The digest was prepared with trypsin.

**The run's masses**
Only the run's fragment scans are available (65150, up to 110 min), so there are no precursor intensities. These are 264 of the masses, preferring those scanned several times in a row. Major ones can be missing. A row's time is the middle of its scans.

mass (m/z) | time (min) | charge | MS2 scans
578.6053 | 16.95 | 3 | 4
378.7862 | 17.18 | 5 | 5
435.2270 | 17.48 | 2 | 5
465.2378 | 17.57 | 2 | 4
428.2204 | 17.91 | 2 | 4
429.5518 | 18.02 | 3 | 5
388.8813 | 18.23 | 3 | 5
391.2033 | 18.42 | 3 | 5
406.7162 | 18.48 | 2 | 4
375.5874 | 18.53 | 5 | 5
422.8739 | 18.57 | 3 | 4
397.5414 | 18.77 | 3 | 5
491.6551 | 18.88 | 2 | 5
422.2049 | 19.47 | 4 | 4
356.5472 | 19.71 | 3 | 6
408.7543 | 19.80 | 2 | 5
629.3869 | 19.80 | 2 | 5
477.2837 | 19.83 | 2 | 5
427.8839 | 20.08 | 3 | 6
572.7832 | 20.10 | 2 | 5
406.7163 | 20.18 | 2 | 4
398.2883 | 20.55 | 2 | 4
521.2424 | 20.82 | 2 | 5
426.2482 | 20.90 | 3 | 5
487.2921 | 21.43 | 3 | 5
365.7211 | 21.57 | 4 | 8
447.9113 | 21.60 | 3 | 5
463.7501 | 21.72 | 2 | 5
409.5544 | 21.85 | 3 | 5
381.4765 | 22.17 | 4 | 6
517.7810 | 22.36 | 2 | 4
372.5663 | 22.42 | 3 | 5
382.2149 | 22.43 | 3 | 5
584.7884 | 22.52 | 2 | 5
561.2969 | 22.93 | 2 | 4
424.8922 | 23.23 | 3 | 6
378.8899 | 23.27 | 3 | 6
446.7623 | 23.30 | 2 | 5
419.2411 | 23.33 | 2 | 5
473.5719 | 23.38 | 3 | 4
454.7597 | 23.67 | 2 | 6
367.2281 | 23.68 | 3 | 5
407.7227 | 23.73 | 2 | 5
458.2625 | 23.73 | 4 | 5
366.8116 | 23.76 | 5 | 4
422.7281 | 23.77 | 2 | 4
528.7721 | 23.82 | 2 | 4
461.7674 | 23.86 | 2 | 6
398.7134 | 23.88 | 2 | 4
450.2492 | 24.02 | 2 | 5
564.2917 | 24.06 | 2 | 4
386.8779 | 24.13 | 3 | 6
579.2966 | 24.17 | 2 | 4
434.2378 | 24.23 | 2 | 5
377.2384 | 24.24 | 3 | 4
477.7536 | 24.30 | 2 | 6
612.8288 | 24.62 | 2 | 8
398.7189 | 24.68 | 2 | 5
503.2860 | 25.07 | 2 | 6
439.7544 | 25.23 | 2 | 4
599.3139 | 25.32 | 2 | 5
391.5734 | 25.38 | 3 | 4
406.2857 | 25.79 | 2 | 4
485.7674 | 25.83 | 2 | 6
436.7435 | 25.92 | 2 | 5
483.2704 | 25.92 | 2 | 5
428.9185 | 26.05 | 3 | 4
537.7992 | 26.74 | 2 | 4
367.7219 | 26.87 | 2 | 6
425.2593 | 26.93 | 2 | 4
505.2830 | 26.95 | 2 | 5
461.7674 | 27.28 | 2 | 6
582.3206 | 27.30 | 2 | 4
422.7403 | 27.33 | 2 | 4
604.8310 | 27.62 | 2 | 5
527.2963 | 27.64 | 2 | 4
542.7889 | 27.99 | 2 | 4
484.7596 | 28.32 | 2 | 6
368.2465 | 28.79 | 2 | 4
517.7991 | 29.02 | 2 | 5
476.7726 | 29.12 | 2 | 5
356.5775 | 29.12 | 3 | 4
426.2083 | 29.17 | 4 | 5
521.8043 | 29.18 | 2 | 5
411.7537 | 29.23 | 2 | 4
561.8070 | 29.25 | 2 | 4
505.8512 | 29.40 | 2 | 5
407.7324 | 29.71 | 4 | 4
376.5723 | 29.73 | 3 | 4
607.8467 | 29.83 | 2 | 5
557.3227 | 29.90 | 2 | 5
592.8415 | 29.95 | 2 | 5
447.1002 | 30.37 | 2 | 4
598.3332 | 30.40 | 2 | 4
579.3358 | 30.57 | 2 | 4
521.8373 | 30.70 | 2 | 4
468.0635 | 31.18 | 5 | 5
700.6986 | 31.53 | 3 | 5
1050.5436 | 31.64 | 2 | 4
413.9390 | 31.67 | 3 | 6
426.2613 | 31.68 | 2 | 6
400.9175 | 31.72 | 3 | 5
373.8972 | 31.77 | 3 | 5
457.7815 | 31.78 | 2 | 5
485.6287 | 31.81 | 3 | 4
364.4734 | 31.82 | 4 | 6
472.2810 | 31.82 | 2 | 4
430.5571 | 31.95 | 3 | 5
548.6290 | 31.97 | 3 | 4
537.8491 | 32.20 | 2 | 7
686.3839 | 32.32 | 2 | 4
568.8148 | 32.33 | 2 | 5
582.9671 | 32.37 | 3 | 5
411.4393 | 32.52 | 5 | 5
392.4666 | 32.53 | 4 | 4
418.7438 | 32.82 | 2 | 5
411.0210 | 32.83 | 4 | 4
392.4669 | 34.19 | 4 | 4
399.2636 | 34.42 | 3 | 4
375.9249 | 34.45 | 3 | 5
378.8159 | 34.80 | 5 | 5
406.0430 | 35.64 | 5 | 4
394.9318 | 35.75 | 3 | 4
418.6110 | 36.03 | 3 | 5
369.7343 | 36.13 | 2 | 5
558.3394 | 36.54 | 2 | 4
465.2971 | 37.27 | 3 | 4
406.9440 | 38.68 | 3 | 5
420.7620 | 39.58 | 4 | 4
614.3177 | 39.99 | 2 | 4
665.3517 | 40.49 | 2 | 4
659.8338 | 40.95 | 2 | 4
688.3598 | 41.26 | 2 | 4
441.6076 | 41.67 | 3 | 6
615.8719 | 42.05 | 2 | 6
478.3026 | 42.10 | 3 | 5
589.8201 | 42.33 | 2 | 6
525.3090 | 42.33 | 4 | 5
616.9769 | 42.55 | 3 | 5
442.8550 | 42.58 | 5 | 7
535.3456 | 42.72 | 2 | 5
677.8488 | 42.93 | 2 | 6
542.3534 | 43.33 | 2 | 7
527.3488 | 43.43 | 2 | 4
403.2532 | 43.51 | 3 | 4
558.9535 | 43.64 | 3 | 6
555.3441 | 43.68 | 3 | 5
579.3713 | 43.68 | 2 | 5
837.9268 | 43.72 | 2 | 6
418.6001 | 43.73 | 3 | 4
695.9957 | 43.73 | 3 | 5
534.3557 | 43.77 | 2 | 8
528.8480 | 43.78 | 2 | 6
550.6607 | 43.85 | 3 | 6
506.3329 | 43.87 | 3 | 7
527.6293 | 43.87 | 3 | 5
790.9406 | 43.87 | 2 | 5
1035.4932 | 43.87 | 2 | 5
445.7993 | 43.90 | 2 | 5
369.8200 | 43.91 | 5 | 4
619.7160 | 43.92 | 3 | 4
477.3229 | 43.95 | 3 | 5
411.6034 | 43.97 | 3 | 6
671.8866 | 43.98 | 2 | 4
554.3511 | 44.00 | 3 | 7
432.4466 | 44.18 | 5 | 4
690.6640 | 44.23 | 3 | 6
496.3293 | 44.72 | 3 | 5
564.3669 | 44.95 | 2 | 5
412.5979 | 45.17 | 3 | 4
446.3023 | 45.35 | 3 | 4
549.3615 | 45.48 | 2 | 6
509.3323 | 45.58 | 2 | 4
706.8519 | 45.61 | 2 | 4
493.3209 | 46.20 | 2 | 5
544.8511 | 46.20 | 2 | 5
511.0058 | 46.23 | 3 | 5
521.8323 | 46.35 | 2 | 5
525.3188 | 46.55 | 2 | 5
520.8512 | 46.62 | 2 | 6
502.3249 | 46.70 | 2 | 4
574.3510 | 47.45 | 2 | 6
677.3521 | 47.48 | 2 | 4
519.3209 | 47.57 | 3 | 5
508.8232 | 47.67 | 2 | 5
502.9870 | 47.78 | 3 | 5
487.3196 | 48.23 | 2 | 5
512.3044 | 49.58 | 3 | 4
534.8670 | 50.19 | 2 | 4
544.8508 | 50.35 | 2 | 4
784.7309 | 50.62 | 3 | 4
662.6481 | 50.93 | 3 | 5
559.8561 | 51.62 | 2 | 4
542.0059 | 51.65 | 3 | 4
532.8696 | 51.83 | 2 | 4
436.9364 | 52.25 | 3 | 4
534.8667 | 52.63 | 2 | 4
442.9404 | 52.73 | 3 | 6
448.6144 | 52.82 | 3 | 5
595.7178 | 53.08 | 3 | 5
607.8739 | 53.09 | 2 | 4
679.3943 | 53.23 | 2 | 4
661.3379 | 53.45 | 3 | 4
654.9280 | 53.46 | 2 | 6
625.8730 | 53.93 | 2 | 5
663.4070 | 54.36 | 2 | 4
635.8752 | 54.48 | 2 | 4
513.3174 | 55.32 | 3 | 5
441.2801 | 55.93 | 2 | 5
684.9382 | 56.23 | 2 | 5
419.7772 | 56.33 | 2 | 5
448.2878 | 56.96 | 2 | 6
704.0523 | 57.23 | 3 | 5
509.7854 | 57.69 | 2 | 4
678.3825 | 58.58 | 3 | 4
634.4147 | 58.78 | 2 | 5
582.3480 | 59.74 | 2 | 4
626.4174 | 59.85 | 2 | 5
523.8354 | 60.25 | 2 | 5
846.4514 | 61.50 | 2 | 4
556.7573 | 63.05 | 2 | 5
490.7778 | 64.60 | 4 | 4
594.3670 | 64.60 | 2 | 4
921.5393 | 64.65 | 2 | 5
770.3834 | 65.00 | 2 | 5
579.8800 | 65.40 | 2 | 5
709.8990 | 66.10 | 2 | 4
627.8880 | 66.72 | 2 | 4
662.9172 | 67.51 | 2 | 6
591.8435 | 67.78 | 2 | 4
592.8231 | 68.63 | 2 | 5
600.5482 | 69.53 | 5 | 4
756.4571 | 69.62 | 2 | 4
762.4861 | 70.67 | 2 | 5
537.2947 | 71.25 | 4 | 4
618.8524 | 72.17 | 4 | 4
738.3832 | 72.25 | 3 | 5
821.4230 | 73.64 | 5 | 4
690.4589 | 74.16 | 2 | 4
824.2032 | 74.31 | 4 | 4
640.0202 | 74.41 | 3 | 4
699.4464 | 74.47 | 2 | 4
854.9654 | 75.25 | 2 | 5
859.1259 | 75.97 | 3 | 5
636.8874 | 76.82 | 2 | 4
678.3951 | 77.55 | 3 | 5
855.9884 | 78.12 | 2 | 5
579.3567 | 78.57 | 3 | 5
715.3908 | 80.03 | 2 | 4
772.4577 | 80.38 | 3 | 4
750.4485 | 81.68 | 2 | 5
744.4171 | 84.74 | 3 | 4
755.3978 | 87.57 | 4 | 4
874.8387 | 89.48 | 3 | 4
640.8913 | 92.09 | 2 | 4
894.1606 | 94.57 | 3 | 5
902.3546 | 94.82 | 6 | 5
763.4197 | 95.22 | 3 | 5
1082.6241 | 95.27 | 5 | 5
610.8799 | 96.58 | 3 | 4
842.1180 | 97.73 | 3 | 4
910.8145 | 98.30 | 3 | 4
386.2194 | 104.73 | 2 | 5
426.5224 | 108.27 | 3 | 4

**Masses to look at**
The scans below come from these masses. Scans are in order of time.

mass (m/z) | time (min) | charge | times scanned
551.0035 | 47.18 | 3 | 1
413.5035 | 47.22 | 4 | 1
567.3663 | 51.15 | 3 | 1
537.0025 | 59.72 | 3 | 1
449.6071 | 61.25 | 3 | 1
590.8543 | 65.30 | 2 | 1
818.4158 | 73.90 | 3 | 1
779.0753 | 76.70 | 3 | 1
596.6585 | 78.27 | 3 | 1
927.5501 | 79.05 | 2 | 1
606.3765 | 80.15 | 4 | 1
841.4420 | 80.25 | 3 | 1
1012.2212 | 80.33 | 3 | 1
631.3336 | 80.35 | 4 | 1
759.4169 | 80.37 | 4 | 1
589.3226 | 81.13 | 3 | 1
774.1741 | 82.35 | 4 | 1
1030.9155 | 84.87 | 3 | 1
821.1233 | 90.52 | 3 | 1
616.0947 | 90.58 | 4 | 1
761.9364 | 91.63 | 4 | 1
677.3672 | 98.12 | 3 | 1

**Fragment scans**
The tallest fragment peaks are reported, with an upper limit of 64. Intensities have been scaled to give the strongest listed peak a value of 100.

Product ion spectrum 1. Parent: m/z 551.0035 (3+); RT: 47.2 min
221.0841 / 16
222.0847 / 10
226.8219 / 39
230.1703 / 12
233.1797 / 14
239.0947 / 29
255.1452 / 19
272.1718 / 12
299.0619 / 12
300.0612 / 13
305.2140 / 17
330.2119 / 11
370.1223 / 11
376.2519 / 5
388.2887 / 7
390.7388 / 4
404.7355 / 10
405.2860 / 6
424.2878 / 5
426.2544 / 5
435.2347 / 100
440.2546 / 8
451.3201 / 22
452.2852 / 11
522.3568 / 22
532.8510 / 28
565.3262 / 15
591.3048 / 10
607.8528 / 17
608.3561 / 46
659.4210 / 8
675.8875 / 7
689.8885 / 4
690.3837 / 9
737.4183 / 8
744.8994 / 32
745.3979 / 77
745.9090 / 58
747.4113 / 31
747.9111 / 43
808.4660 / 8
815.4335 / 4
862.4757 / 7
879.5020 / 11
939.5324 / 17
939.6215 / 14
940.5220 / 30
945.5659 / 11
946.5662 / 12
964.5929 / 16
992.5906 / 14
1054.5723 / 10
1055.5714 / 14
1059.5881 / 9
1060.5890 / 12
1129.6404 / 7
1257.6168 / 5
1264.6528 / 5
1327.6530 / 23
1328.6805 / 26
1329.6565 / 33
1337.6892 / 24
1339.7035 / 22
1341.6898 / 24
Peaks accounted for: {"y1+ +K[TMTpro]": 451.3201, "y2+ +A": 522.3568, "y3+ +H": 659.4210, "y3++": 330.2119, "b4+": 808.4660, "b4++": 404.7355, "b5+ +A": 879.5020, "b5++": 440.2546, "b6+ +I": 992.5906, "b7+ +H": 1129.6404, "b7++": 565.3262, "b5-NH3+": 862.4757, "a6+": 964.5929, "intact tag": 305.2140}
Proposed peptides:
  [TMTpro]-RFAEAIHAK[TMTpro] [90%]

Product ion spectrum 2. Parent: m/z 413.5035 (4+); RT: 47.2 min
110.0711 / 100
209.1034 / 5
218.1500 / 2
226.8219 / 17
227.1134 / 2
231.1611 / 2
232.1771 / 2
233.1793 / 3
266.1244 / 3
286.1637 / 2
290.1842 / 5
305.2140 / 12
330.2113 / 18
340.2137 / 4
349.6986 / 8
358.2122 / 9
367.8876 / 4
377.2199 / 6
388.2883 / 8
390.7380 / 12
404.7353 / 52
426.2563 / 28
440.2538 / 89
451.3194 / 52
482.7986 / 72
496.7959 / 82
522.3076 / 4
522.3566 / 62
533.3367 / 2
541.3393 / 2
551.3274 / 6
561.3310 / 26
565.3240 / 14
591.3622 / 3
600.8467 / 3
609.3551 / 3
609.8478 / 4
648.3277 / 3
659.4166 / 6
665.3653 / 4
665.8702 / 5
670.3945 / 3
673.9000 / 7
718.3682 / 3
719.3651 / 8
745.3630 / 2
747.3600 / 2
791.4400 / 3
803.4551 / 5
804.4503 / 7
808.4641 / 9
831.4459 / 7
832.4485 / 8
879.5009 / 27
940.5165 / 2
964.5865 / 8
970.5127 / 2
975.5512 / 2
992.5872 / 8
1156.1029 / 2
Same neutral mass as scan 1, in a different charge state and at about the same time. Shared peaks include that scan's b5+, b5++, b6+, b7++, y1+, y2+, y3+ and y3++.
Peaks accounted for: {"y1+ +K[TMTpro]": 451.3194, "y2+ +A": 522.3566, "y3+ +H": 659.4166, "y3++": 330.2113, "y7++": 522.3076, "b1++ +[TMTpro]-R": 231.1611, "b3++ +FA": 340.2137, "b4+ +E": 808.4641, "b4++": 404.7353, "b5+ +A": 879.5009, "b5++": 440.2538, "b6+ +I": 992.5872, "b6++": 496.7959, "b7++ +H": 565.3240, "b7+++": 377.2199, "b8++ +A": 600.8467, "b2-NH3+": 591.3622, "b4-NH3+": 791.4400, "b6-NH3+": 975.5512, "a6+": 964.5865, "int. HA": 209.1034, "H immonium": 110.0711, "intact tag": 305.2140}
Proposed peptides:
  [TMTpro]-RFAEAIHAK[TMTpro] [99%]

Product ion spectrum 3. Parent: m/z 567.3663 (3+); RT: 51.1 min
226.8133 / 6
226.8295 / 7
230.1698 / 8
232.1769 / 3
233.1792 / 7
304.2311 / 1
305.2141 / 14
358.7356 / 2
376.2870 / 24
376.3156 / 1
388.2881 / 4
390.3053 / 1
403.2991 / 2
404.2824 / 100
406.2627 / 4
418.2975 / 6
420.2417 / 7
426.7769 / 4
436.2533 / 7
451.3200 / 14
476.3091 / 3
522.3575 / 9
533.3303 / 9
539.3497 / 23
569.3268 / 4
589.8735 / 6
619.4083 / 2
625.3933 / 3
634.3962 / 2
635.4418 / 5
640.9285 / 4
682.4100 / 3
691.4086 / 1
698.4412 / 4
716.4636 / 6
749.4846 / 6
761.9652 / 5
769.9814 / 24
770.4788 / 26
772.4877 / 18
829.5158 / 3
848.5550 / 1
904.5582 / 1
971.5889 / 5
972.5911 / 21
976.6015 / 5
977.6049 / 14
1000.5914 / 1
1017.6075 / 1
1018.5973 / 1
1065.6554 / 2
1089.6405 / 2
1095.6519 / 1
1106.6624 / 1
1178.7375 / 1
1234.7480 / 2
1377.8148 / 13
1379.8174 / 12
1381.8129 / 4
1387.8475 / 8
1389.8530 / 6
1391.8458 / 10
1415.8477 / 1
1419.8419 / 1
Peaks accounted for: {"y1+ +K[TMTpro]": 451.3200, "y2+ +A": 522.3575, "y3+ +L": 635.4418, "y4+ +N": 749.4846, "y5+ +V": 848.5550, "y6++ +K[TMTpro]": 640.9285, "b1+ +[TMTpro]-D": 420.2417, "b2++ +K[TMTpro]": 426.7769, "b3++ +V": 476.3091, "b4+ +N": 1065.6554, "b4++": 533.3303, "b5+ +L": 1178.7375, "b5++": 589.8735, "b6++ +A": 625.3933, "intact tag": 305.2141}
Proposed peptides:
  [TMTpro]-DK[TMTpro]VNLAK[TMTpro] [70%]
  [TMTpro]-DK[TMTpro]VNIAK[TMTpro] [20%]
The I/L forms fit the peaks equally well.

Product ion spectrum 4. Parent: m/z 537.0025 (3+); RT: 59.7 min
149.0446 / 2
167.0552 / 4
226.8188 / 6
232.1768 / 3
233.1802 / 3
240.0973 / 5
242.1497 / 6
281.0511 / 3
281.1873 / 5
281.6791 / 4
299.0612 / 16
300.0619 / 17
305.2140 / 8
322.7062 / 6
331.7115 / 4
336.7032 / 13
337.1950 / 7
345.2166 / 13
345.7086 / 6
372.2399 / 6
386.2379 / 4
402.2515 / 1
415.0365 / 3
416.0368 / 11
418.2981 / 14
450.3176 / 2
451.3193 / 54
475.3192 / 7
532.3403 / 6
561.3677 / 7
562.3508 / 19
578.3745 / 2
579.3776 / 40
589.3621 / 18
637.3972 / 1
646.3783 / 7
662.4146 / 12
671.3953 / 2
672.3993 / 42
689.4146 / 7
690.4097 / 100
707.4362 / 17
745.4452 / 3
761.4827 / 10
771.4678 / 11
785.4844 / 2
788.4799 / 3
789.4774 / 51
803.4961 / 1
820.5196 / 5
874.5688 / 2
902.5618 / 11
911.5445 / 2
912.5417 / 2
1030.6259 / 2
Peaks accounted for: {"y1+ +K[TMTpro]": 451.3193, "y2+ +Q": 579.3776, "y3+ +Q": 707.4362, "y4+ +L": 820.5196, "b1+ +[TMTpro]-L": 418.2981, "b2+ +G": 475.3192, "b3+ +G": 532.3403, "b4+ +G": 589.3621, "b5+ +T": 690.4097, "b6+ +V": 789.4774, "b7+ +L": 902.5618, "b8+ +Q": 1030.6259, "y2-H2O+": 561.3677, "y2-NH3+": 562.3508, "y2-NH3++": 281.6791, "y3-NH3++": 345.7086, "y4-NH3+": 803.4961, "y4-NH3++": 402.2515, "b5-H2O+": 672.3993, "b6-H2O+": 771.4678, "a5+": 662.4146, "a6+": 761.4827, "a7+": 874.5688, "int. LQ": 242.1497, "intact tag": 305.2140}
Proposed peptides:
  [TMTpro]-LGGGTVLQQK[TMTpro] [99%]

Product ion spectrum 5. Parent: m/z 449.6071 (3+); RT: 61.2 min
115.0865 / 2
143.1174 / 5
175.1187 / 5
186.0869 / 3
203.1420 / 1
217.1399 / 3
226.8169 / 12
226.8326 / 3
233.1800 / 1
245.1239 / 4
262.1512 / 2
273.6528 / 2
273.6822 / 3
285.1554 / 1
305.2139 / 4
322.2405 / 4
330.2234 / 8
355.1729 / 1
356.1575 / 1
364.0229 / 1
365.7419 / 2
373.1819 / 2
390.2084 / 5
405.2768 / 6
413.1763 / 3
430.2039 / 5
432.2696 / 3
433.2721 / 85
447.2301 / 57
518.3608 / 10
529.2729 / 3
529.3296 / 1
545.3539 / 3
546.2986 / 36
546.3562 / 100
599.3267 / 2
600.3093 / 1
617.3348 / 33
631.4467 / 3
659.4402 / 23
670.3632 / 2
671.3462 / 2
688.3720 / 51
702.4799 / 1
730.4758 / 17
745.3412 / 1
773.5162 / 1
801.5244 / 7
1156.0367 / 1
Peaks accounted for: {"y1+ +R": 175.1187, "y2+ +S": 262.1512, "y3+ +Q": 390.2084, "y4+ +G": 447.2301, "y5+ +V": 546.2986, "y5++": 273.6528, "y6+ +A": 617.3348, "y7+ +A": 688.3720, "b1+ +[TMTpro]-Q": 433.2721, "b2+ +L": 546.3562, "b3+ +L": 659.4402, "b4+ +A": 730.4758, "y2-NH3+": 245.1239, "y3-NH3+": 373.1819, "y4-NH3+": 430.2039, "y5-NH3+": 529.2729, "y6-H2O+": 599.3267, "y6-NH3+": 600.3093, "y7-H2O+": 670.3632, "y7-NH3+": 671.3462, "b2-NH3+": 529.3296, "a1+": 405.2768, "a2+": 518.3608, "a3+": 631.4467, "a4+": 702.4799, "int. GQ": 186.0869, "int. VGQ": 285.1554, "intact tag": 305.2139}
Proposed peptides:
  [TMTpro]-QLLAAVGQSR [99%]

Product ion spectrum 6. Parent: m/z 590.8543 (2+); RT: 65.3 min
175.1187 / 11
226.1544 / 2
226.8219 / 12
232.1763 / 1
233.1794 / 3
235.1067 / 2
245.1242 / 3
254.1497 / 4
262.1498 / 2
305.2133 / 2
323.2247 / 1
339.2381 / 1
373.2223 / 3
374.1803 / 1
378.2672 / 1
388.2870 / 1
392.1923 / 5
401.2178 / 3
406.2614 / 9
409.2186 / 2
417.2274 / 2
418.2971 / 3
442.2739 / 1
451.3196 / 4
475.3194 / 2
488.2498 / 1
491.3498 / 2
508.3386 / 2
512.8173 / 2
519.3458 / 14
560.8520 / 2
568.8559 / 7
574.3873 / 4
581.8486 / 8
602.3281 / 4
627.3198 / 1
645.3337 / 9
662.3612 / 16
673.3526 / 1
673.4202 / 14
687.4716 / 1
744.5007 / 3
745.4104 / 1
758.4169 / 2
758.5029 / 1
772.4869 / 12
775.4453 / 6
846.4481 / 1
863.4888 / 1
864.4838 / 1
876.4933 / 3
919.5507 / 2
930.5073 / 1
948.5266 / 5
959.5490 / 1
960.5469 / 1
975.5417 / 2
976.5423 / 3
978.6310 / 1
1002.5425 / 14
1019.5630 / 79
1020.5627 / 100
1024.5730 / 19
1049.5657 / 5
Peaks accounted for: {"y1+ +R": 175.1187, "y2+ +S": 262.1498, "y3+ +F": 409.2186, "y6+ +PGV": 662.3612, "y7+ +L": 775.4453, "b1+ +[TMTpro]-T": 406.2614, "b2+ +L": 519.3458, "b4+ +PG": 673.4202, "b5+ +V": 772.4869, "b6+ +F": 919.5507, "y2-NH3+": 245.1242, "y3-NH3+": 392.1923, "y6-NH3+": 645.3337, "y7-NH3+": 758.4169, "a1+": 378.2672, "a2+": 491.3498, "precursor-H2O++": 581.8486, "int. PGV": 254.1497, "int. PGVF": 401.2178, "int. PGVFS": 488.2498, "intact tag": 305.2133}
Proposed peptides:
  [TMTpro]-TLPGVFSR [99%]

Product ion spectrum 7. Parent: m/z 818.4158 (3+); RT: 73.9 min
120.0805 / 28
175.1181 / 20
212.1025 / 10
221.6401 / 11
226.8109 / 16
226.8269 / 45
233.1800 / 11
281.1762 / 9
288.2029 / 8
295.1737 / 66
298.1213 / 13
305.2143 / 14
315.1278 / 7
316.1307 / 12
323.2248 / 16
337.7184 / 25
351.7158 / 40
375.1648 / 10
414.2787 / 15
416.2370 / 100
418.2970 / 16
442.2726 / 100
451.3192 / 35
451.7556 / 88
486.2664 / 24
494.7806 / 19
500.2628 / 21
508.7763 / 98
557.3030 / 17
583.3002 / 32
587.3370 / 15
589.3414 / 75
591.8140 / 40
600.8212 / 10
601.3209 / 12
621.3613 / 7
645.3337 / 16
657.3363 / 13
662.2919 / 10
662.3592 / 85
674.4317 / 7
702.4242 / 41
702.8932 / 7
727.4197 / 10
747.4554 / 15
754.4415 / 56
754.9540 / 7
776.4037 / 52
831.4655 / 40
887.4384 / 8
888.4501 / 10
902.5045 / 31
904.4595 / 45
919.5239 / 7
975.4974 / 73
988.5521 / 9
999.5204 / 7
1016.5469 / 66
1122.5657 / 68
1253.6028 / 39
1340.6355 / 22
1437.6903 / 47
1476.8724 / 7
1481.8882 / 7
Peaks accounted for: {"y1+ +R": 175.1181, "y2+ +L": 288.2029, "y5+ +PNY": 662.3592, "y6+ +N": 776.4037, "y7+ +Q": 904.4595, "y8+ +A": 975.4974, "y9+ +F": 1122.5657, "y10+ +M": 1253.6028, "y11+ +S": 1340.6355, "y12+ +P": 1437.6903, "b1+ +[TMTpro]-H": 442.2726, "b1++": 221.6401, "b2+ +F": 589.3414, "b2++": 295.1737, "b3+ +L": 702.4242, "b3++": 351.7158, "b4+ +E": 831.4655, "b4++": 416.2370, "b5+ +A": 902.5045, "b5++": 451.7556, "b6+ +N": 1016.5469, "b6++": 508.7763, "b7++ +P": 557.3030, "b8++ +S": 600.8212, "y5-NH3+": 645.3337, "y7-NH3+": 887.4384, "b6-NH3+": 999.5204, "b6-NH3++": 500.2628, "b8-H2O++": 591.8140, "b9-H2O++": 657.3363, "a1+": 414.2787, "a3+": 674.4317, "a6+": 988.5521, "int. NP": 212.1025, "int. PSM-H2O": 298.1213, "int. EAN": 315.1278, "int. PSM": 316.1307, "int. PNY": 375.1648, "int. PSMFAQ": 662.2919, "F immonium": 120.0805, "intact tag": 305.2143, "b8++ iso1": 601.3209}
Proposed peptides:
  [TMTpro]-HFLEANPSMFAQNPNYLR [99%]

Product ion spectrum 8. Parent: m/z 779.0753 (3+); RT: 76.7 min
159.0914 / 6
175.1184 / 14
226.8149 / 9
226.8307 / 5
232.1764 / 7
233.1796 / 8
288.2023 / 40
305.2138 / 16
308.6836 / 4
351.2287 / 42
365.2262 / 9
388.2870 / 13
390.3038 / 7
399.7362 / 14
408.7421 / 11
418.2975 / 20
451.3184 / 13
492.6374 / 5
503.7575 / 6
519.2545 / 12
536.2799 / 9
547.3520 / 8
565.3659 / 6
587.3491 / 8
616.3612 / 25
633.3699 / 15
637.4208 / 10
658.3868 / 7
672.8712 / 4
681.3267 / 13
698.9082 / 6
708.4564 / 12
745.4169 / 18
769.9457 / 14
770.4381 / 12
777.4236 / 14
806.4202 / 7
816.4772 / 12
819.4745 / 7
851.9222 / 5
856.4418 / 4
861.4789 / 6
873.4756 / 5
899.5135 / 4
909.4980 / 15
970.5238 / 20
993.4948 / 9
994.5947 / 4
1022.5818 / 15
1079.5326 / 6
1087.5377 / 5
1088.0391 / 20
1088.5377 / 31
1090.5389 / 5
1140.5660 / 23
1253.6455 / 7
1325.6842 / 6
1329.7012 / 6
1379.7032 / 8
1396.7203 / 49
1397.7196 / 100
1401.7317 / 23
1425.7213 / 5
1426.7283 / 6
Peaks accounted for: {"y1+ +R": 175.1184, "y5+": 633.3699, "y7+ +VE": 861.4789, "y11+": 1329.7012, "b6++": 503.7575, "b9++ +PEE": 681.3267, "b12++ +LVE": 851.9222, "intact tag": 305.2138}
Proposed peptides:
  [TMTpro]-ERESAEPEELVEPFLTR [90%]

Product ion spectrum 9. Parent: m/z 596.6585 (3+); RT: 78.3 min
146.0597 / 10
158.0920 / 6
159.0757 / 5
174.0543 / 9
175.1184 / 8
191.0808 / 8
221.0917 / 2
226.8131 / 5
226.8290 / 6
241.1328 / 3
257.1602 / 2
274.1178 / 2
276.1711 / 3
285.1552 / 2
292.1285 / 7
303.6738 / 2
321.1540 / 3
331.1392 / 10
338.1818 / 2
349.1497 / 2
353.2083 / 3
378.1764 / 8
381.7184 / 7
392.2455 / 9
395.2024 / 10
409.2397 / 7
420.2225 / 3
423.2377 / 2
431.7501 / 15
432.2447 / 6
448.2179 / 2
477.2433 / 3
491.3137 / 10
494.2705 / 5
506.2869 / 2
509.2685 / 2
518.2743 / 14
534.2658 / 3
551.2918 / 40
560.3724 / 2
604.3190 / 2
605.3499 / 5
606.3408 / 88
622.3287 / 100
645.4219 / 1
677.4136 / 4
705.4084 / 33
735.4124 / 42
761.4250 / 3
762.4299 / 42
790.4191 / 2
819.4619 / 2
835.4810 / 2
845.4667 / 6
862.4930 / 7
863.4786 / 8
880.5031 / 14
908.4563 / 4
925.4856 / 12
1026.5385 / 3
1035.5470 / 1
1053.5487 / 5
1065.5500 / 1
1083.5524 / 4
Peaks accounted for: {"y1+ +R": 175.1184, "y2+ +Y": 338.1818, "y3+ +G": 395.2024, "y4+ +V": 494.2705, "y5+ +G": 551.2918, "y6+ +A": 622.3287, "y7+ +I": 735.4124, "y8+ +W[Trp->Kynurenin]": 925.4856, "y9+ +T": 1026.5385, "y10+ +G": 1083.5524, "b1+ +[TMTpro]-S": 392.2455, "b2+ +V": 491.3137, "b3+ +D": 606.3408, "b4+ +V": 705.4084, "b5+ +G": 762.4299, "b6+ +T": 863.4786, "b7+ +W[Trp->Kynurenin]": 1053.5487, "y1-NH3+": 158.0920, "y2-NH3+": 321.1540, "y3-NH3+": 378.1764, "y4-NH3+": 477.2433, "y5-NH3+": 534.2658, "y8-NH3+": 908.4563, "y10-H2O+": 1065.5500, "b6-H2O+": 845.4667, "b7-H2O+": 1035.5470, "a4+": 677.4136, "a6+": 835.4810, "int. GT": 159.0757, "int. GY": 221.0917, "int. TW[Trp->Kynurenin]-H2O": 274.1178, "int. AGVG": 285.1552, "int. TW[Trp->Kynurenin]": 292.1285, "int. GTW[Trp->Kynurenin]-H2O": 331.1392, "int. GTW[Trp->Kynurenin]": 349.1497, "int. VGTW[Trp->Kynurenin]": 448.2179}
Proposed peptides:
  [TMTpro]-SVDVGTW[Trp->Kynurenin]IAGVGYR [90%]

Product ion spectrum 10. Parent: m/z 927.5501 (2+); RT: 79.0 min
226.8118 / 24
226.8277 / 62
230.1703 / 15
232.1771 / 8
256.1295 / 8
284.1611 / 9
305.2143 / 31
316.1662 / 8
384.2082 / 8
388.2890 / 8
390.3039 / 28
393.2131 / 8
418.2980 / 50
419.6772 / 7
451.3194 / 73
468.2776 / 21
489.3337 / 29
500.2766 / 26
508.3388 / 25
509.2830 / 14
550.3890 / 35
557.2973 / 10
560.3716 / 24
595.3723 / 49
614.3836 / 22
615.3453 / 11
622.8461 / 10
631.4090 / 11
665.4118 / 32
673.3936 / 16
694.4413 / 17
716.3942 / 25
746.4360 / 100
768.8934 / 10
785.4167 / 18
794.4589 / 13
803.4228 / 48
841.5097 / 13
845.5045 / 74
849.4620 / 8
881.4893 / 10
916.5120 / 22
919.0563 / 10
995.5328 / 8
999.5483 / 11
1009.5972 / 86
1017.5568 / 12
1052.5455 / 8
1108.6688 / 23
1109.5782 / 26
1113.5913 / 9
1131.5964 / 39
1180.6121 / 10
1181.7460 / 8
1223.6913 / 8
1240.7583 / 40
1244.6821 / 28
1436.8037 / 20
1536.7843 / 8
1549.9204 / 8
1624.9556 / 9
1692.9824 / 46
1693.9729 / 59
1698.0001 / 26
Peaks accounted for: {"y1+ +K[TMTpro]": 451.3194, "y2+ +G": 508.3388, "y3+ +S": 595.3723, "y4+ +V": 694.4413, "y5+ +F": 841.5097, "y7+ +PA": 1009.5972, "y8+ +V": 1108.6688, "y9+ +N[Deamidated]": 1223.6913, "y12+ +AAA": 1436.8037, "b1+ +[TMTpro]-I": 418.2980, "b2+ +A": 489.3337, "b3+ +A": 560.3716, "b4+ +A": 631.4090, "b5+ +N[Deamidated]": 746.4360, "b6+ +V": 845.5045, "a1+": 390.3039, "int. PAF": 316.1662, "intact tag": 305.2143}
Proposed peptides:
  [TMTpro]-IAAAN[Deamidated]VPAFVSGK[TMTpro] [99%]

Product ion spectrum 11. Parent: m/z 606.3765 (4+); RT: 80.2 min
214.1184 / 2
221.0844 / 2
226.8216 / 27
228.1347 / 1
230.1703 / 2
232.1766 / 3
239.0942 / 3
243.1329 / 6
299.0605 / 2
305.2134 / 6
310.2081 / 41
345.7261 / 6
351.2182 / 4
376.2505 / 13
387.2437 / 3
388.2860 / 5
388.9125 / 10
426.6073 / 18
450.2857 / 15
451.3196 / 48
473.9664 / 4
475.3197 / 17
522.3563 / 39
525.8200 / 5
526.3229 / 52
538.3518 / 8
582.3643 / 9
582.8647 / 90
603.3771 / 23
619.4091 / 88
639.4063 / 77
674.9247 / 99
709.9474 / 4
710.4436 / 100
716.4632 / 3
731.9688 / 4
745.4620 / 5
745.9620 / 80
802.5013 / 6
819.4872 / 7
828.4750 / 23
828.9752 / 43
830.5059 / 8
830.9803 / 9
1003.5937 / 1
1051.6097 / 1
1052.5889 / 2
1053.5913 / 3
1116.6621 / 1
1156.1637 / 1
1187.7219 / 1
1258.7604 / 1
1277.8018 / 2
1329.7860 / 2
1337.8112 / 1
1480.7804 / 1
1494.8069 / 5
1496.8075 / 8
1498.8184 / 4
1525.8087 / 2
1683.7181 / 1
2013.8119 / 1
Peaks accounted for: {"y1+ +K[TMTpro]": 451.3196, "y2+ +A": 522.3563, "y3+ +P": 619.4091, "y3++": 310.2081, "y4++ +A": 345.7261, "y5+ +E": 819.4872, "y10+": 1258.7604, "b4++": 526.3229, "b5++ +L": 582.8647, "b6+ +L": 1277.8018, "b6++": 639.4063, "b7++ +A": 674.9247, "b8++ +A": 710.4436, "b9++ +A": 745.9620, "b10++ +L": 802.5013, "int. AAA": 214.1184, "int. LE": 243.1329, "intact tag": 305.2134}
Proposed peptides:
  [TMTpro]-K[TMTpro]QADLLAAALEAPAK[TMTpro] [99%]

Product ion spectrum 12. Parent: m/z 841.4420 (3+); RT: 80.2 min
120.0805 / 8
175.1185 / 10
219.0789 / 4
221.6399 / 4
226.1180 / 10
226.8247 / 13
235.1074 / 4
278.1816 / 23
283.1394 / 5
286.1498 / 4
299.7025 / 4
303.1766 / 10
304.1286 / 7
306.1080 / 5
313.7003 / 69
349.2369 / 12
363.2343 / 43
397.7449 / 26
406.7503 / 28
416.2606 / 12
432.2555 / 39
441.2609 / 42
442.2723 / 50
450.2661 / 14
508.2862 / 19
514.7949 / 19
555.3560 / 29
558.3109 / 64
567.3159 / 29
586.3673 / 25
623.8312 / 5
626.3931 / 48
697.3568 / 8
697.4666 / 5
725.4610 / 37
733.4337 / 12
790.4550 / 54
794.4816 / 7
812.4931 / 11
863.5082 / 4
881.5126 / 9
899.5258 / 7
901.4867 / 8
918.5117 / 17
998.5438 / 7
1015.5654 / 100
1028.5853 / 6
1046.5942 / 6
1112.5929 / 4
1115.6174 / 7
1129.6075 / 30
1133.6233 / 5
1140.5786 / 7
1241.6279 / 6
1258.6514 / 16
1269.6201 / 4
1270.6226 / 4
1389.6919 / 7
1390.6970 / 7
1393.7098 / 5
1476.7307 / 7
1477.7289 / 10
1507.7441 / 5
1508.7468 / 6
Peaks accounted for: {"y1+ +R": 175.1185, "y2+ +Q": 303.1766, "y3+ +L": 416.2606, "y5+ +GL": 586.3673, "y6+ +F": 733.4337, "y7+ +G": 790.4550, "y8+ +Q": 918.5117, "y9+ +P": 1015.5654, "y9++": 508.2862, "y10+ +N": 1129.6075, "y11+ +E": 1258.6514, "y12+ +M": 1389.6919, "y13+ +S": 1476.7307, "b1+ +[TMTpro]-H": 442.2723, "b1++": 221.6399, "b2+ +L": 555.3560, "b2++": 278.1816, "b3+ +A": 626.3931, "b3++": 313.7003, "b4+ +V": 725.4610, "b4++": 363.2343, "b5+ +S": 812.4931, "b5++": 406.7503, "b6+ +S": 899.5258, "b6++": 450.2661, "b7+ +F": 1046.5942, "b8+ +S": 1133.6233, "b8++": 567.3159, "b10+ +ME": 1393.7098, "b10++": 697.3568, "b11+ +N": 1507.7441, "y2-NH3+": 286.1498, "y8-NH3+": 901.4867, "y9-NH3+": 998.5438, "y11-NH3+": 1241.6279, "b5-H2O+": 794.4816, "b5-H2O++": 397.7449, "b6-H2O+": 881.5126, "b6-H2O++": 441.2609, "b7-H2O+": 1028.5853, "b7-H2O++": 514.7949, "b8-H2O+": 1115.6174, "b8-H2O++": 558.3109, "b9-H2O++": 623.8312, "a4+": 697.4666, "int. SM": 219.0789, "int. PQ": 226.1180, "int. SF": 235.1074, "int. PQG": 283.1394, "F immonium": 120.0805, "y12+ iso1": 1390.6970, "y13+ iso1": 1477.7289, "b11+ iso1": 1508.7468}
Proposed peptides:
  [TMTpro]-HLAVSSFSMENPQGFGLLQR [99%]

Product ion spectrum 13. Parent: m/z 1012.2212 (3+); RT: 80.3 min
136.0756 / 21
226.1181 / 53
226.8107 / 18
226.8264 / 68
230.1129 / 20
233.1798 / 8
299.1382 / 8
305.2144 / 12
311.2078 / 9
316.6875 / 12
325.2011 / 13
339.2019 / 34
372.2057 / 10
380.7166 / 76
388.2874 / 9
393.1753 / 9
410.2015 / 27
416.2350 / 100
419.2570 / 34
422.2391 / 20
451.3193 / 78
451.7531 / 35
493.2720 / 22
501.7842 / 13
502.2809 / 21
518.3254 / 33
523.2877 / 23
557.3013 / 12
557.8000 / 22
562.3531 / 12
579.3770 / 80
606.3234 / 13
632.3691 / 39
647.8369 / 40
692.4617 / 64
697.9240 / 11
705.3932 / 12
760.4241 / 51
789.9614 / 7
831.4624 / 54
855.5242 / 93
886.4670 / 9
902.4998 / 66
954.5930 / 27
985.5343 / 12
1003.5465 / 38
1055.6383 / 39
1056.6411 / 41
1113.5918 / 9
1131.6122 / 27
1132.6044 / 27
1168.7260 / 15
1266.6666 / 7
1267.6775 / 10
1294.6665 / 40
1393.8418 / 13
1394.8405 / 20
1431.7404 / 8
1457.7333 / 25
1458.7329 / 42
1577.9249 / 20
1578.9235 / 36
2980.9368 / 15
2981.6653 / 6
Peaks accounted for: {"y1+ +K[TMTpro]": 451.3193, "y2+ +Q": 579.3770, "y3+ +L": 692.4617, "y4+ +Y": 855.5242, "y5+ +V": 954.5930, "y6+ +T": 1055.6383, "y7+ +I": 1168.7260, "y9+ +PQ": 1393.8418, "y11+ +PS": 1577.9249, "b1+ +[TMTpro]-N": 419.2570, "b2+ +V": 518.3254, "b3+ +N": 632.3691, "b4+ +Q": 760.4241, "b5+ +A": 831.4624, "b6+ +A": 902.4998, "b7+ +T": 1003.5465, "b8+ +Q": 1131.6122, "b9+ +Y": 1294.6665, "b10+ +Y": 1457.7333, "y2-NH3+": 562.3531, "b7-H2O+": 985.5343, "b8-H2O+": 1113.5918, "a9+": 1266.6666, "int. PQ": 226.1181, "int. TQ": 230.1129, "int. PQI": 339.2019, "int. TQY": 393.1753, "int. PSPQ": 410.2015, "int. PSPQI": 523.2877, "Y immonium": 136.0756, "intact tag": 305.2144, "y6+ iso1": 1056.6411, "a9+ iso1": 1267.6775, "y9+ iso1": 1394.8405, "b10+ iso1": 1458.7329, "y11+ iso1": 1578.9235}
Proposed peptides:
  [TMTpro]-NVNQAATQYYPSPQITVYLQK[TMTpro] [99%]

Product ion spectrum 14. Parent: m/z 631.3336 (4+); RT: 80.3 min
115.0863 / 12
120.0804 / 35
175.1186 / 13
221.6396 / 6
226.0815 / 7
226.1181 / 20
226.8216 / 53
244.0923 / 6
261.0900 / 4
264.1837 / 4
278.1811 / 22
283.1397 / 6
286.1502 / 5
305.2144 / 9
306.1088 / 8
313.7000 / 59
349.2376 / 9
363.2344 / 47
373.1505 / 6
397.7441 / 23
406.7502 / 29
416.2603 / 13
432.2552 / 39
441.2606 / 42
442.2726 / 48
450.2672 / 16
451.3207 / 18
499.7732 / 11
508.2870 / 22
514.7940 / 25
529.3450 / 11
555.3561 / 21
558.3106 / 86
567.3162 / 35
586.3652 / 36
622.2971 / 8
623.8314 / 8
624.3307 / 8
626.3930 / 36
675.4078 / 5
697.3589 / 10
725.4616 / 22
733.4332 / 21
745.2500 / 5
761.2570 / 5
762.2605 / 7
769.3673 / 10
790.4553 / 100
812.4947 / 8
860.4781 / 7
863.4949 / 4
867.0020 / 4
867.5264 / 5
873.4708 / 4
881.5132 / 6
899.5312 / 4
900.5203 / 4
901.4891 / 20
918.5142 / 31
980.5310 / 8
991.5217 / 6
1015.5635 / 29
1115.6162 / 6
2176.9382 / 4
Peaks accounted for: {"y1+ +R": 175.1186, "y3+ +LQ": 416.2603, "y4+ +L": 529.3450, "y5+ +G": 586.3652, "y6+ +F": 733.4332, "y7+ +G": 790.4553, "y8+ +Q": 918.5142, "y9+ +P": 1015.5635, "y9++": 508.2870, "b1+ +[TMTpro]-H": 442.2726, "b1++": 221.6396, "b2+ +L": 555.3561, "b2++": 278.1811, "b3+ +A": 626.3930, "b3++": 313.7000, "b4+ +V": 725.4616, "b4++": 363.2344, "b5+ +S": 812.4947, "b5++": 406.7502, "b6+ +S": 899.5312, "b6++": 450.2672, "b8++ +YA": 567.3162, "b10++ +ME": 697.3589, "y2-NH3+": 286.1502, "y8-NH3+": 901.4891, "y9-NH3++": 499.7732, "b5-H2O++": 397.7441, "b6-H2O+": 881.5132, "b6-H2O++": 441.2606, "b8-H2O+": 1115.6162, "b8-H2O++": 558.3106, "b9-H2O++": 623.8314, "int. EN-H2O": 226.0815, "int. PQ": 226.1181, "int. EN": 244.0923, "int. ME": 261.0900, "int. PQG": 283.1397, "F immonium": 120.0804, "intact tag": 305.2144, "b9-H2O++ iso1": 624.3307}
Proposed peptides:
  [TMTpro]-HLAVSSYAMENPQGFGLLQR [75%]
  [TMTpro]-HLAVSSFSMENPQGFGLLQR [15%]
More than one sequence is compatible with the scan.

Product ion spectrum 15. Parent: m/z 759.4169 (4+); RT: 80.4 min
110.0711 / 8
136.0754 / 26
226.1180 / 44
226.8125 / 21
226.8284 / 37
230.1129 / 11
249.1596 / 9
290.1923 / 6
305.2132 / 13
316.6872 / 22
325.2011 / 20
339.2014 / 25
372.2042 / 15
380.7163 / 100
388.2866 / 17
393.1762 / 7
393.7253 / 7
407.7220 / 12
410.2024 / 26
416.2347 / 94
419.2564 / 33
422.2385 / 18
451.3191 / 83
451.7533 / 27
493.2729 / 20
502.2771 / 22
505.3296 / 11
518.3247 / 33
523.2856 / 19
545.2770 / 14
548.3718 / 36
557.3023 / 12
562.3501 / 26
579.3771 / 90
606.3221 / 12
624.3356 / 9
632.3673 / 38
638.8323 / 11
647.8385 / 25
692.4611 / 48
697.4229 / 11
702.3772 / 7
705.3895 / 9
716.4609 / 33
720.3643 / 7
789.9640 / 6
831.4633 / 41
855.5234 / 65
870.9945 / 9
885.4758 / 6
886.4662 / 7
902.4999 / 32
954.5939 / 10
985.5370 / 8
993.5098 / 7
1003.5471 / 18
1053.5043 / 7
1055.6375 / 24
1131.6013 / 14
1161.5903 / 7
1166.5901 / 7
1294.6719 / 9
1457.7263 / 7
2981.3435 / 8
The same neutral mass as scan 13, in a different charge state and at about the same time. Shared peaks include scan 13's b9+, b10+, y1+, y2+, y3+, y4+, y5+ and y6+.
Peaks accounted for: {"y1+ +K[TMTpro]": 451.3191, "y2+ +Q": 579.3771, "y2++": 290.1923, "y3+ +L": 692.4611, "y4+ +Y": 855.5234, "y5+ +V": 954.5939, "y6+ +T": 1055.6375, "y9++ +PQI": 697.4229, "y12++ +YPS": 870.9945, "b1+ +[TMTpro]-N": 419.2564, "b2+ +V": 518.3247, "b3+ +N": 632.3673, "b5+ +QA": 831.4633, "b6+ +A": 902.4999, "b7+ +T": 1003.5471, "b8+ +Q": 1131.6013, "b9+ +Y": 1294.6719, "b10+ +Y": 1457.7263, "y2-NH3+": 562.3501, "b6-NH3+": 885.4758, "b7-H2O+": 985.5370, "int. PQ": 226.1180, "int. TQ": 230.1129, "int. PQI": 339.2014, "int. TQY": 393.1762, "int. PSPQ": 410.2024, "int. PSPQI": 523.2856, "int. PSPQIT": 624.3356, "int. PQITVY": 702.3772, "Y immonium": 136.0754, "intact tag": 305.2132}
Proposed peptides:
  [TMTpro]-NVNQAATQYYPSPQITVYLQK[TMTpro] [99%]

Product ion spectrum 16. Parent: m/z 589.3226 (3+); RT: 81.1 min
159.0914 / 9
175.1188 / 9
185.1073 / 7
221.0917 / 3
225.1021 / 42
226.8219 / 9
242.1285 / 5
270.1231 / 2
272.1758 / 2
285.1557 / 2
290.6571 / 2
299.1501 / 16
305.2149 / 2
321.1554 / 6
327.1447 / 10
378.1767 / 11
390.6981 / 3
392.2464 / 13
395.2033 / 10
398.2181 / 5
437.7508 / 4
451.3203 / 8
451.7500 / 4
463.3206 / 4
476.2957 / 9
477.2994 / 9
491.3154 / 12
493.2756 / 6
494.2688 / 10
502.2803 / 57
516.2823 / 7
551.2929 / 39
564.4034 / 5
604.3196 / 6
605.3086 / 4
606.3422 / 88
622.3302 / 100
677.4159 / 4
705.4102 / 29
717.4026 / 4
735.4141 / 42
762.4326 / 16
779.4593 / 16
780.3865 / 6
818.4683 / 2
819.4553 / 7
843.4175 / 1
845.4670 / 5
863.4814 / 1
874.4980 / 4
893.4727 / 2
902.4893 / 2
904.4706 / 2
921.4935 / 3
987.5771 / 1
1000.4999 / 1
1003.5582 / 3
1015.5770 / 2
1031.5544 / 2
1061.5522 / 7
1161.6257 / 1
Relative to scan 9, this peptide measures about 22.01 Da lighter. Shared peaks include that scan's b4+, b5+, y1+, y3+, y4+, y5+, y6+ and y7+. Moved by the same mass: that scan's b7+ to 1031.5544, y10+ to 1061.5522.
Peaks accounted for: {"y1+ +R": 175.1188, "y3+ +GY": 395.2033, "y4+ +V": 494.2688, "y5+ +G": 551.2929, "y6+ +A": 622.3302, "y7+ +I": 735.4141, "y8+ +W": 921.4935, "y10+ +GT[Dehydrated]": 1061.5522, "b1+ +[TMTpro]-S": 392.2464, "b2+ +V": 491.3154, "b3+ +D": 606.3422, "b4+ +V": 705.4102, "b5+ +G": 762.4326, "b6+ +T[Dehydrated]": 845.4670, "b7+ +W": 1031.5544, "y2-NH3+": 321.1554, "y3-NH3+": 378.1767, "y6-NH3+": 605.3086, "y8-NH3+": 904.4706, "a2+": 463.3206, "a4+": 677.4159, "a7+": 1003.5582, "int. GY": 221.0917, "int. T[Dehydrated]W-CO": 242.1285, "int. T[Dehydrated]W": 270.1231, "int. AGVG": 285.1557, "int. GT[Dehydrated]W": 327.1447, "W immonium": 159.0914, "intact tag": 305.2149}
Proposed peptides:
  [TMTpro]-SVDVGT[Dehydrated]WIAGVGYR [90%]

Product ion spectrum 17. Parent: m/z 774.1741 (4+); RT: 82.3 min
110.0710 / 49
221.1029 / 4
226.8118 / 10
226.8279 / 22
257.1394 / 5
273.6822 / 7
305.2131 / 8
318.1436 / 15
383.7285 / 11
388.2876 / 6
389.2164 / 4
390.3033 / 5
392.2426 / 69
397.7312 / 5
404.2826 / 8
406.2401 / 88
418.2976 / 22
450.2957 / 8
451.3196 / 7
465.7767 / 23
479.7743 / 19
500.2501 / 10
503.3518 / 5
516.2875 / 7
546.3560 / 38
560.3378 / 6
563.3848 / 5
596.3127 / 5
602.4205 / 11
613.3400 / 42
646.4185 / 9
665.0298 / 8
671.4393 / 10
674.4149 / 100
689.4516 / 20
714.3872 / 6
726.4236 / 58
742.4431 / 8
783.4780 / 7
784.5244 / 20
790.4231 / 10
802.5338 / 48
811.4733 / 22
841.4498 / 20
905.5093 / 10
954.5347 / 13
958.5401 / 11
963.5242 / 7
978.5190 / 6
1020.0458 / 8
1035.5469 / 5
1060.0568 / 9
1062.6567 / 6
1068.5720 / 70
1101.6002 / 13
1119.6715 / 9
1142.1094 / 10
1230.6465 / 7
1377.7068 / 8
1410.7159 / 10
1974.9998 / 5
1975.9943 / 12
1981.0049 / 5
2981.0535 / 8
Peaks accounted for: {"y5+": 516.2875, "y6+ +P": 613.3400, "y7+ +L": 726.4236, "y8+ +D": 841.4498, "y9+ +L": 954.5347, "y10+ +F": 1101.6002, "y11+ +E": 1230.6465, "y12+ +F": 1377.7068, "y13++ +K[TMTpro]": 905.5093, "y15++ +ND": 1020.0458, "y16++ +P": 1068.5720, "y17++ +F": 1142.1094, "b1+ +[TMTpro]-I": 418.2976, "b2+ +Q": 546.3560, "b3+ +Q": 674.4149, "b4+ +H": 811.4733, "b4++": 406.2401, "b5+ +F": 958.5401, "b5++": 479.7743, "b11+++": 665.0298, "y6-NH3+": 596.3127, "y16-NH3++": 1060.0568, "b4-NH3++": 397.7312, "a1+": 390.3033, "a3+": 646.4185, "a4+": 783.4780, "int. PNDK[TMTpro]FE": 1035.5469, "H immonium": 110.0710, "intact tag": 305.2131}
Proposed peptides:
  [TMTpro]-IQQHFPNDK[TMTpro]FEFLDLPGNGIR [99%]

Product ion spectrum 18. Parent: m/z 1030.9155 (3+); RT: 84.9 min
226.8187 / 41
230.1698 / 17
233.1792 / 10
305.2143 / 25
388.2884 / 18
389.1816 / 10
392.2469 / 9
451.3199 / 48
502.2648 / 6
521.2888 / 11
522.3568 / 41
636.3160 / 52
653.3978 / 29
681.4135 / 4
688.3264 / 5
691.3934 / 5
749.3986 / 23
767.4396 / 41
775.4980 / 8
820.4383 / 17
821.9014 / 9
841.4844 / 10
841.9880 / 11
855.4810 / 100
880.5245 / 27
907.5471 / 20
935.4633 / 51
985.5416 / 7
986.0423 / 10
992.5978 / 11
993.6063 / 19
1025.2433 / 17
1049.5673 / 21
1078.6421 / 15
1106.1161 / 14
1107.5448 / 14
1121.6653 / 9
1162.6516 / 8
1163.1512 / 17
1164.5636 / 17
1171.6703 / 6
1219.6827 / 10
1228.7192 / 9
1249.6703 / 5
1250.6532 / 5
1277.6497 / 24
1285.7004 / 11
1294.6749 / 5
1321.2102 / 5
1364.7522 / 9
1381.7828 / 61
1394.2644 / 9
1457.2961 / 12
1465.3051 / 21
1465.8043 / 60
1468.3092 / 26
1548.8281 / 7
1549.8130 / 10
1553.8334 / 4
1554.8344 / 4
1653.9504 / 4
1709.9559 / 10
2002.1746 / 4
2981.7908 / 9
Peaks accounted for: {"y1+ +K[TMTpro]": 451.3199, "y2+ +A": 522.3568, "y3+ +M": 653.3978, "y4+ +N": 767.4396, "y5+ +L": 880.5245, "y6+ +L": 993.6063, "y7+ +Q": 1121.6653, "y9+ +PY": 1381.7828, "y9++": 691.3934, "y10++ +K[TMTpro]": 907.5471, "y12++ +GI": 992.5978, "y14++ +AT": 1078.6421, "y16++ +AD": 1171.6703, "b1+ +[TMTpro]-S": 392.2469, "b2+ +E": 521.2888, "b3+ +D": 636.3160, "b4+ +I": 749.3986, "b5+ +A": 820.4383, "b6+ +D": 935.4633, "b8+ +AT": 1107.5448, "b9+ +G": 1164.5636, "b10+ +I": 1277.6497, "b11+ +K[TMTpro]": 1709.9559, "b11++": 855.4810, "b13++ +PY": 985.5416, "b14++ +Q": 1049.5673, "b15++ +L": 1106.1161, "b16++ +L": 1162.6516, "b17++ +N": 1219.6827, "y9-NH3+": 1364.7522, "y16-NH3++": 1163.1512, "precursor-NH3+++": 1025.2433, "int. PYQ": 389.1816, "int. PYQL": 502.2648, "intact tag": 305.2143, "b13++ iso1": 986.0423}
Proposed peptides:
  [TMTpro]-SEDIADATGIK[TMTpro]PYQLLNMAK[TMTpro] [99%]

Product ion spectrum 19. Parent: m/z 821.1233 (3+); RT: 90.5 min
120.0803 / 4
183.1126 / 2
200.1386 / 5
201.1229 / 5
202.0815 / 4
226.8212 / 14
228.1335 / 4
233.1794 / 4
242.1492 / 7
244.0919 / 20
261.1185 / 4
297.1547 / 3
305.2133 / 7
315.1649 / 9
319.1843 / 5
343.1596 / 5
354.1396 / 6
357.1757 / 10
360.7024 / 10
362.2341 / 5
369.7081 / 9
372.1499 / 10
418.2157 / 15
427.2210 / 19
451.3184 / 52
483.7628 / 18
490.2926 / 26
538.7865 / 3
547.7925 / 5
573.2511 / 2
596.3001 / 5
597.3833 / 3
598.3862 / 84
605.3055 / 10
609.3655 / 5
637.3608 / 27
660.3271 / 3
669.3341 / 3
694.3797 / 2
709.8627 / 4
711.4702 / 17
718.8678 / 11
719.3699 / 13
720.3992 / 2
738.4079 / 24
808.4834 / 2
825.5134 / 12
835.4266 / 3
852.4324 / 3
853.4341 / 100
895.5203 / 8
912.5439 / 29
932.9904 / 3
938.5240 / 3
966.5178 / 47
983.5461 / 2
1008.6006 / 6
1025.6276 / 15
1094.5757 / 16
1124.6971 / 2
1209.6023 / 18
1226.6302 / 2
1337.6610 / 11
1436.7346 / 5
Peaks accounted for: {"y1+ +K[TMTpro]": 451.3184, "y2+ +F": 598.3862, "y3+ +L": 711.4702, "y4+ +N": 825.5134, "y5+ +S": 912.5439, "y6+ +I": 1025.6276, "y7+ +V": 1124.6971, "b1+ +[TMTpro]-G": 362.2341, "b2+ +Q": 490.2926, "b3+ +F": 637.3608, "b4+ +T": 738.4079, "b5+ +D": 853.4341, "b6+ +L": 966.5178, "b7+ +Q": 1094.5757, "b8+ +D": 1209.6023, "b9+ +Q": 1337.6610, "b10+ +V": 1436.7346, "y4-NH3+": 808.4834, "y5-NH3+": 895.5203, "y6-NH3+": 1008.6006, "b4-H2O+": 720.3992, "b5-H2O+": 835.4266, "a3+": 609.3655, "a6+": 938.5240, "int. IS-H2O": 183.1126, "int. QV-CO": 200.1386, "int. IS": 201.1229, "int. SN": 202.0815, "int. QV": 228.1335, "int. LQ": 242.1492, "int. QD": 244.0919, "int. ISN-H2O": 297.1547, "int. ISN": 315.1649, "int. DQV": 343.1596, "int. DLQ": 357.1757, "int. QDQ": 372.1499, "F immonium": 120.0803, "intact tag": 305.2133}
Proposed peptides:
  [TMTpro]-GQFTDLQDQVISNLFK[TMTpro] [99%]

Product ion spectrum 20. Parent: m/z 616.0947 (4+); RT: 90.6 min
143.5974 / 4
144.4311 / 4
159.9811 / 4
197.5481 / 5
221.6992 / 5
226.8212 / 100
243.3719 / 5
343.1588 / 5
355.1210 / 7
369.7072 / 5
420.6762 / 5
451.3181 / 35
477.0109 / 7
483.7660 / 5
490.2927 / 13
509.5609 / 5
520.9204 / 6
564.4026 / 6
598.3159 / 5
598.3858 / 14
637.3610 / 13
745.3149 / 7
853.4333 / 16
The same neutral mass as scan 19, at another charge and at about the same time. The peaks in common include that scan's b2+, b3+, b5+, y1+ and y2+.
Peaks accounted for: {"y1+ +K[TMTpro]": 451.3181, "y2+ +F": 598.3858, "b2+ +[TMTpro]-GQ": 490.2927, "b3+ +F": 637.3610, "b5+ +TD": 853.4333, "int. DQV": 343.1588}
Proposed peptides:
  [TMTpro]-GQFTDLQDQVISNLFK[TMTpro] [90%]

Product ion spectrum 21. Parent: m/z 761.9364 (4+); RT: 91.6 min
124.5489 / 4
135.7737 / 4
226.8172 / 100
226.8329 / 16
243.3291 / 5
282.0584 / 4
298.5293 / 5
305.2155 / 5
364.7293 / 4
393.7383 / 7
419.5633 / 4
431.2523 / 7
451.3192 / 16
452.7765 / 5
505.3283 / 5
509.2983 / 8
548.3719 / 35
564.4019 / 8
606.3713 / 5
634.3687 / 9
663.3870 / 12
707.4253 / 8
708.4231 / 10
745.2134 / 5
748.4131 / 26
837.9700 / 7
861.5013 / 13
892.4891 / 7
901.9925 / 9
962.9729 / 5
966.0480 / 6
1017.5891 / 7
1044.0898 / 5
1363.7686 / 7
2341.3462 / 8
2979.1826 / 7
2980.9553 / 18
Peaks accounted for: {"y1+ +K[TMTpro]": 451.3192, "y2+ +P": 548.3719, "b2+ +[TMTpro]-TV": 505.3283, "b3+ +E": 634.3687, "b4+ +N": 748.4131, "b5+ +I": 861.5013, "b7+ +VG": 1017.5891, "a3+": 606.3713, "intact tag": 305.2155}
Proposed peptides:
  [TMTpro]-TVENIVGLIEGTK[TMTpro]EWTDPK[TMTpro] with an M+3 precursor [90%]

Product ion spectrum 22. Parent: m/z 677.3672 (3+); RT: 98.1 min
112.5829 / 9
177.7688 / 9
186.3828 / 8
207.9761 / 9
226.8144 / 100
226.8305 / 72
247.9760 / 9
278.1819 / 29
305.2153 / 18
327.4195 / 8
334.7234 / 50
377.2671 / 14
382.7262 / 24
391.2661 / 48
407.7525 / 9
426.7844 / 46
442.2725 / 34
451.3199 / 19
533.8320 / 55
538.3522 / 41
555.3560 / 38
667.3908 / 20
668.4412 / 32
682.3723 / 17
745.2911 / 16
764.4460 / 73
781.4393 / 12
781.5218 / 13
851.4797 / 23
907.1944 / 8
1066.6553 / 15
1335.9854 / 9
Peaks accounted for: none
Proposed peptides: unassigned
Several fragments fit a peptide of similar m/z: [TMTpro]-HILIAVDLSPESK[TMTpro] (3+), giving y1+ 451.3199, y2+ 538.3522, b2+ 555.3560, y3+ 667.3908, b3+ 668.4412, y4+ 764.4460, b4+ 781.5218, y5+ 851.4797, b7+ 1066.6553

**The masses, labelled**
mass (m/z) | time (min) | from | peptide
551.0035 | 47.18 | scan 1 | [TMTpro]-RFAEAIHAK[TMTpro]
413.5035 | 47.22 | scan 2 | [TMTpro]-RFAEAIHAK[TMTpro]
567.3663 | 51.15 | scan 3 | [TMTpro]-DK[TMTpro]VNLAK[TMTpro] (I or L uncertain)
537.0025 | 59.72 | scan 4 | [TMTpro]-LGGGTVLQQK[TMTpro]
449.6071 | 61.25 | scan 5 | [TMTpro]-QLLAAVGQSR
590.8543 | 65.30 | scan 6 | [TMTpro]-TLPGVFSR
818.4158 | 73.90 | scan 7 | [TMTpro]-HFLEANPSMFAQNPNYLR
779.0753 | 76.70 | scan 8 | [TMTpro]-ERESAEPEELVEPFLTR
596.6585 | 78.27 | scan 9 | [TMTpro]-SVDVGTW[Trp->Kynurenin]IAGVGYR
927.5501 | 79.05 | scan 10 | [TMTpro]-IAAAN[Deamidated]VPAFVSGK[TMTpro]
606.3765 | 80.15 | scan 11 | [TMTpro]-K[TMTpro]QADLLAAALEAPAK[TMTpro]
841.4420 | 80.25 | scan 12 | [TMTpro]-HLAVSSFSMENPQGFGLLQR
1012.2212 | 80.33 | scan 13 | [TMTpro]-NVNQAATQYYPSPQITVYLQK[TMTpro]
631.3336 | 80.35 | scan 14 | [TMTpro]-HLAVSSYAMENPQGFGLLQR (uncertain)
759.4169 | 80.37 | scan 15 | [TMTpro]-NVNQAATQYYPSPQITVYLQK[TMTpro]
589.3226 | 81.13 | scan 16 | [TMTpro]-SVDVGT[Dehydrated]WIAGVGYR
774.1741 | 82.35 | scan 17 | [TMTpro]-IQQHFPNDK[TMTpro]FEFLDLPGNGIR
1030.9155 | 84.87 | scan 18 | [TMTpro]-SEDIADATGIK[TMTpro]PYQLLNMAK[TMTpro]
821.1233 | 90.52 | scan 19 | [TMTpro]-GQFTDLQDQVISNLFK[TMTpro]
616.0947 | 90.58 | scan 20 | [TMTpro]-GQFTDLQDQVISNLFK[TMTpro]
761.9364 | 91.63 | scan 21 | [TMTpro]-TVENIVGLIEGTK[TMTpro]EWTDPK[TMTpro] with an M+3 precursor
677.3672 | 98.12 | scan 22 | unlabelled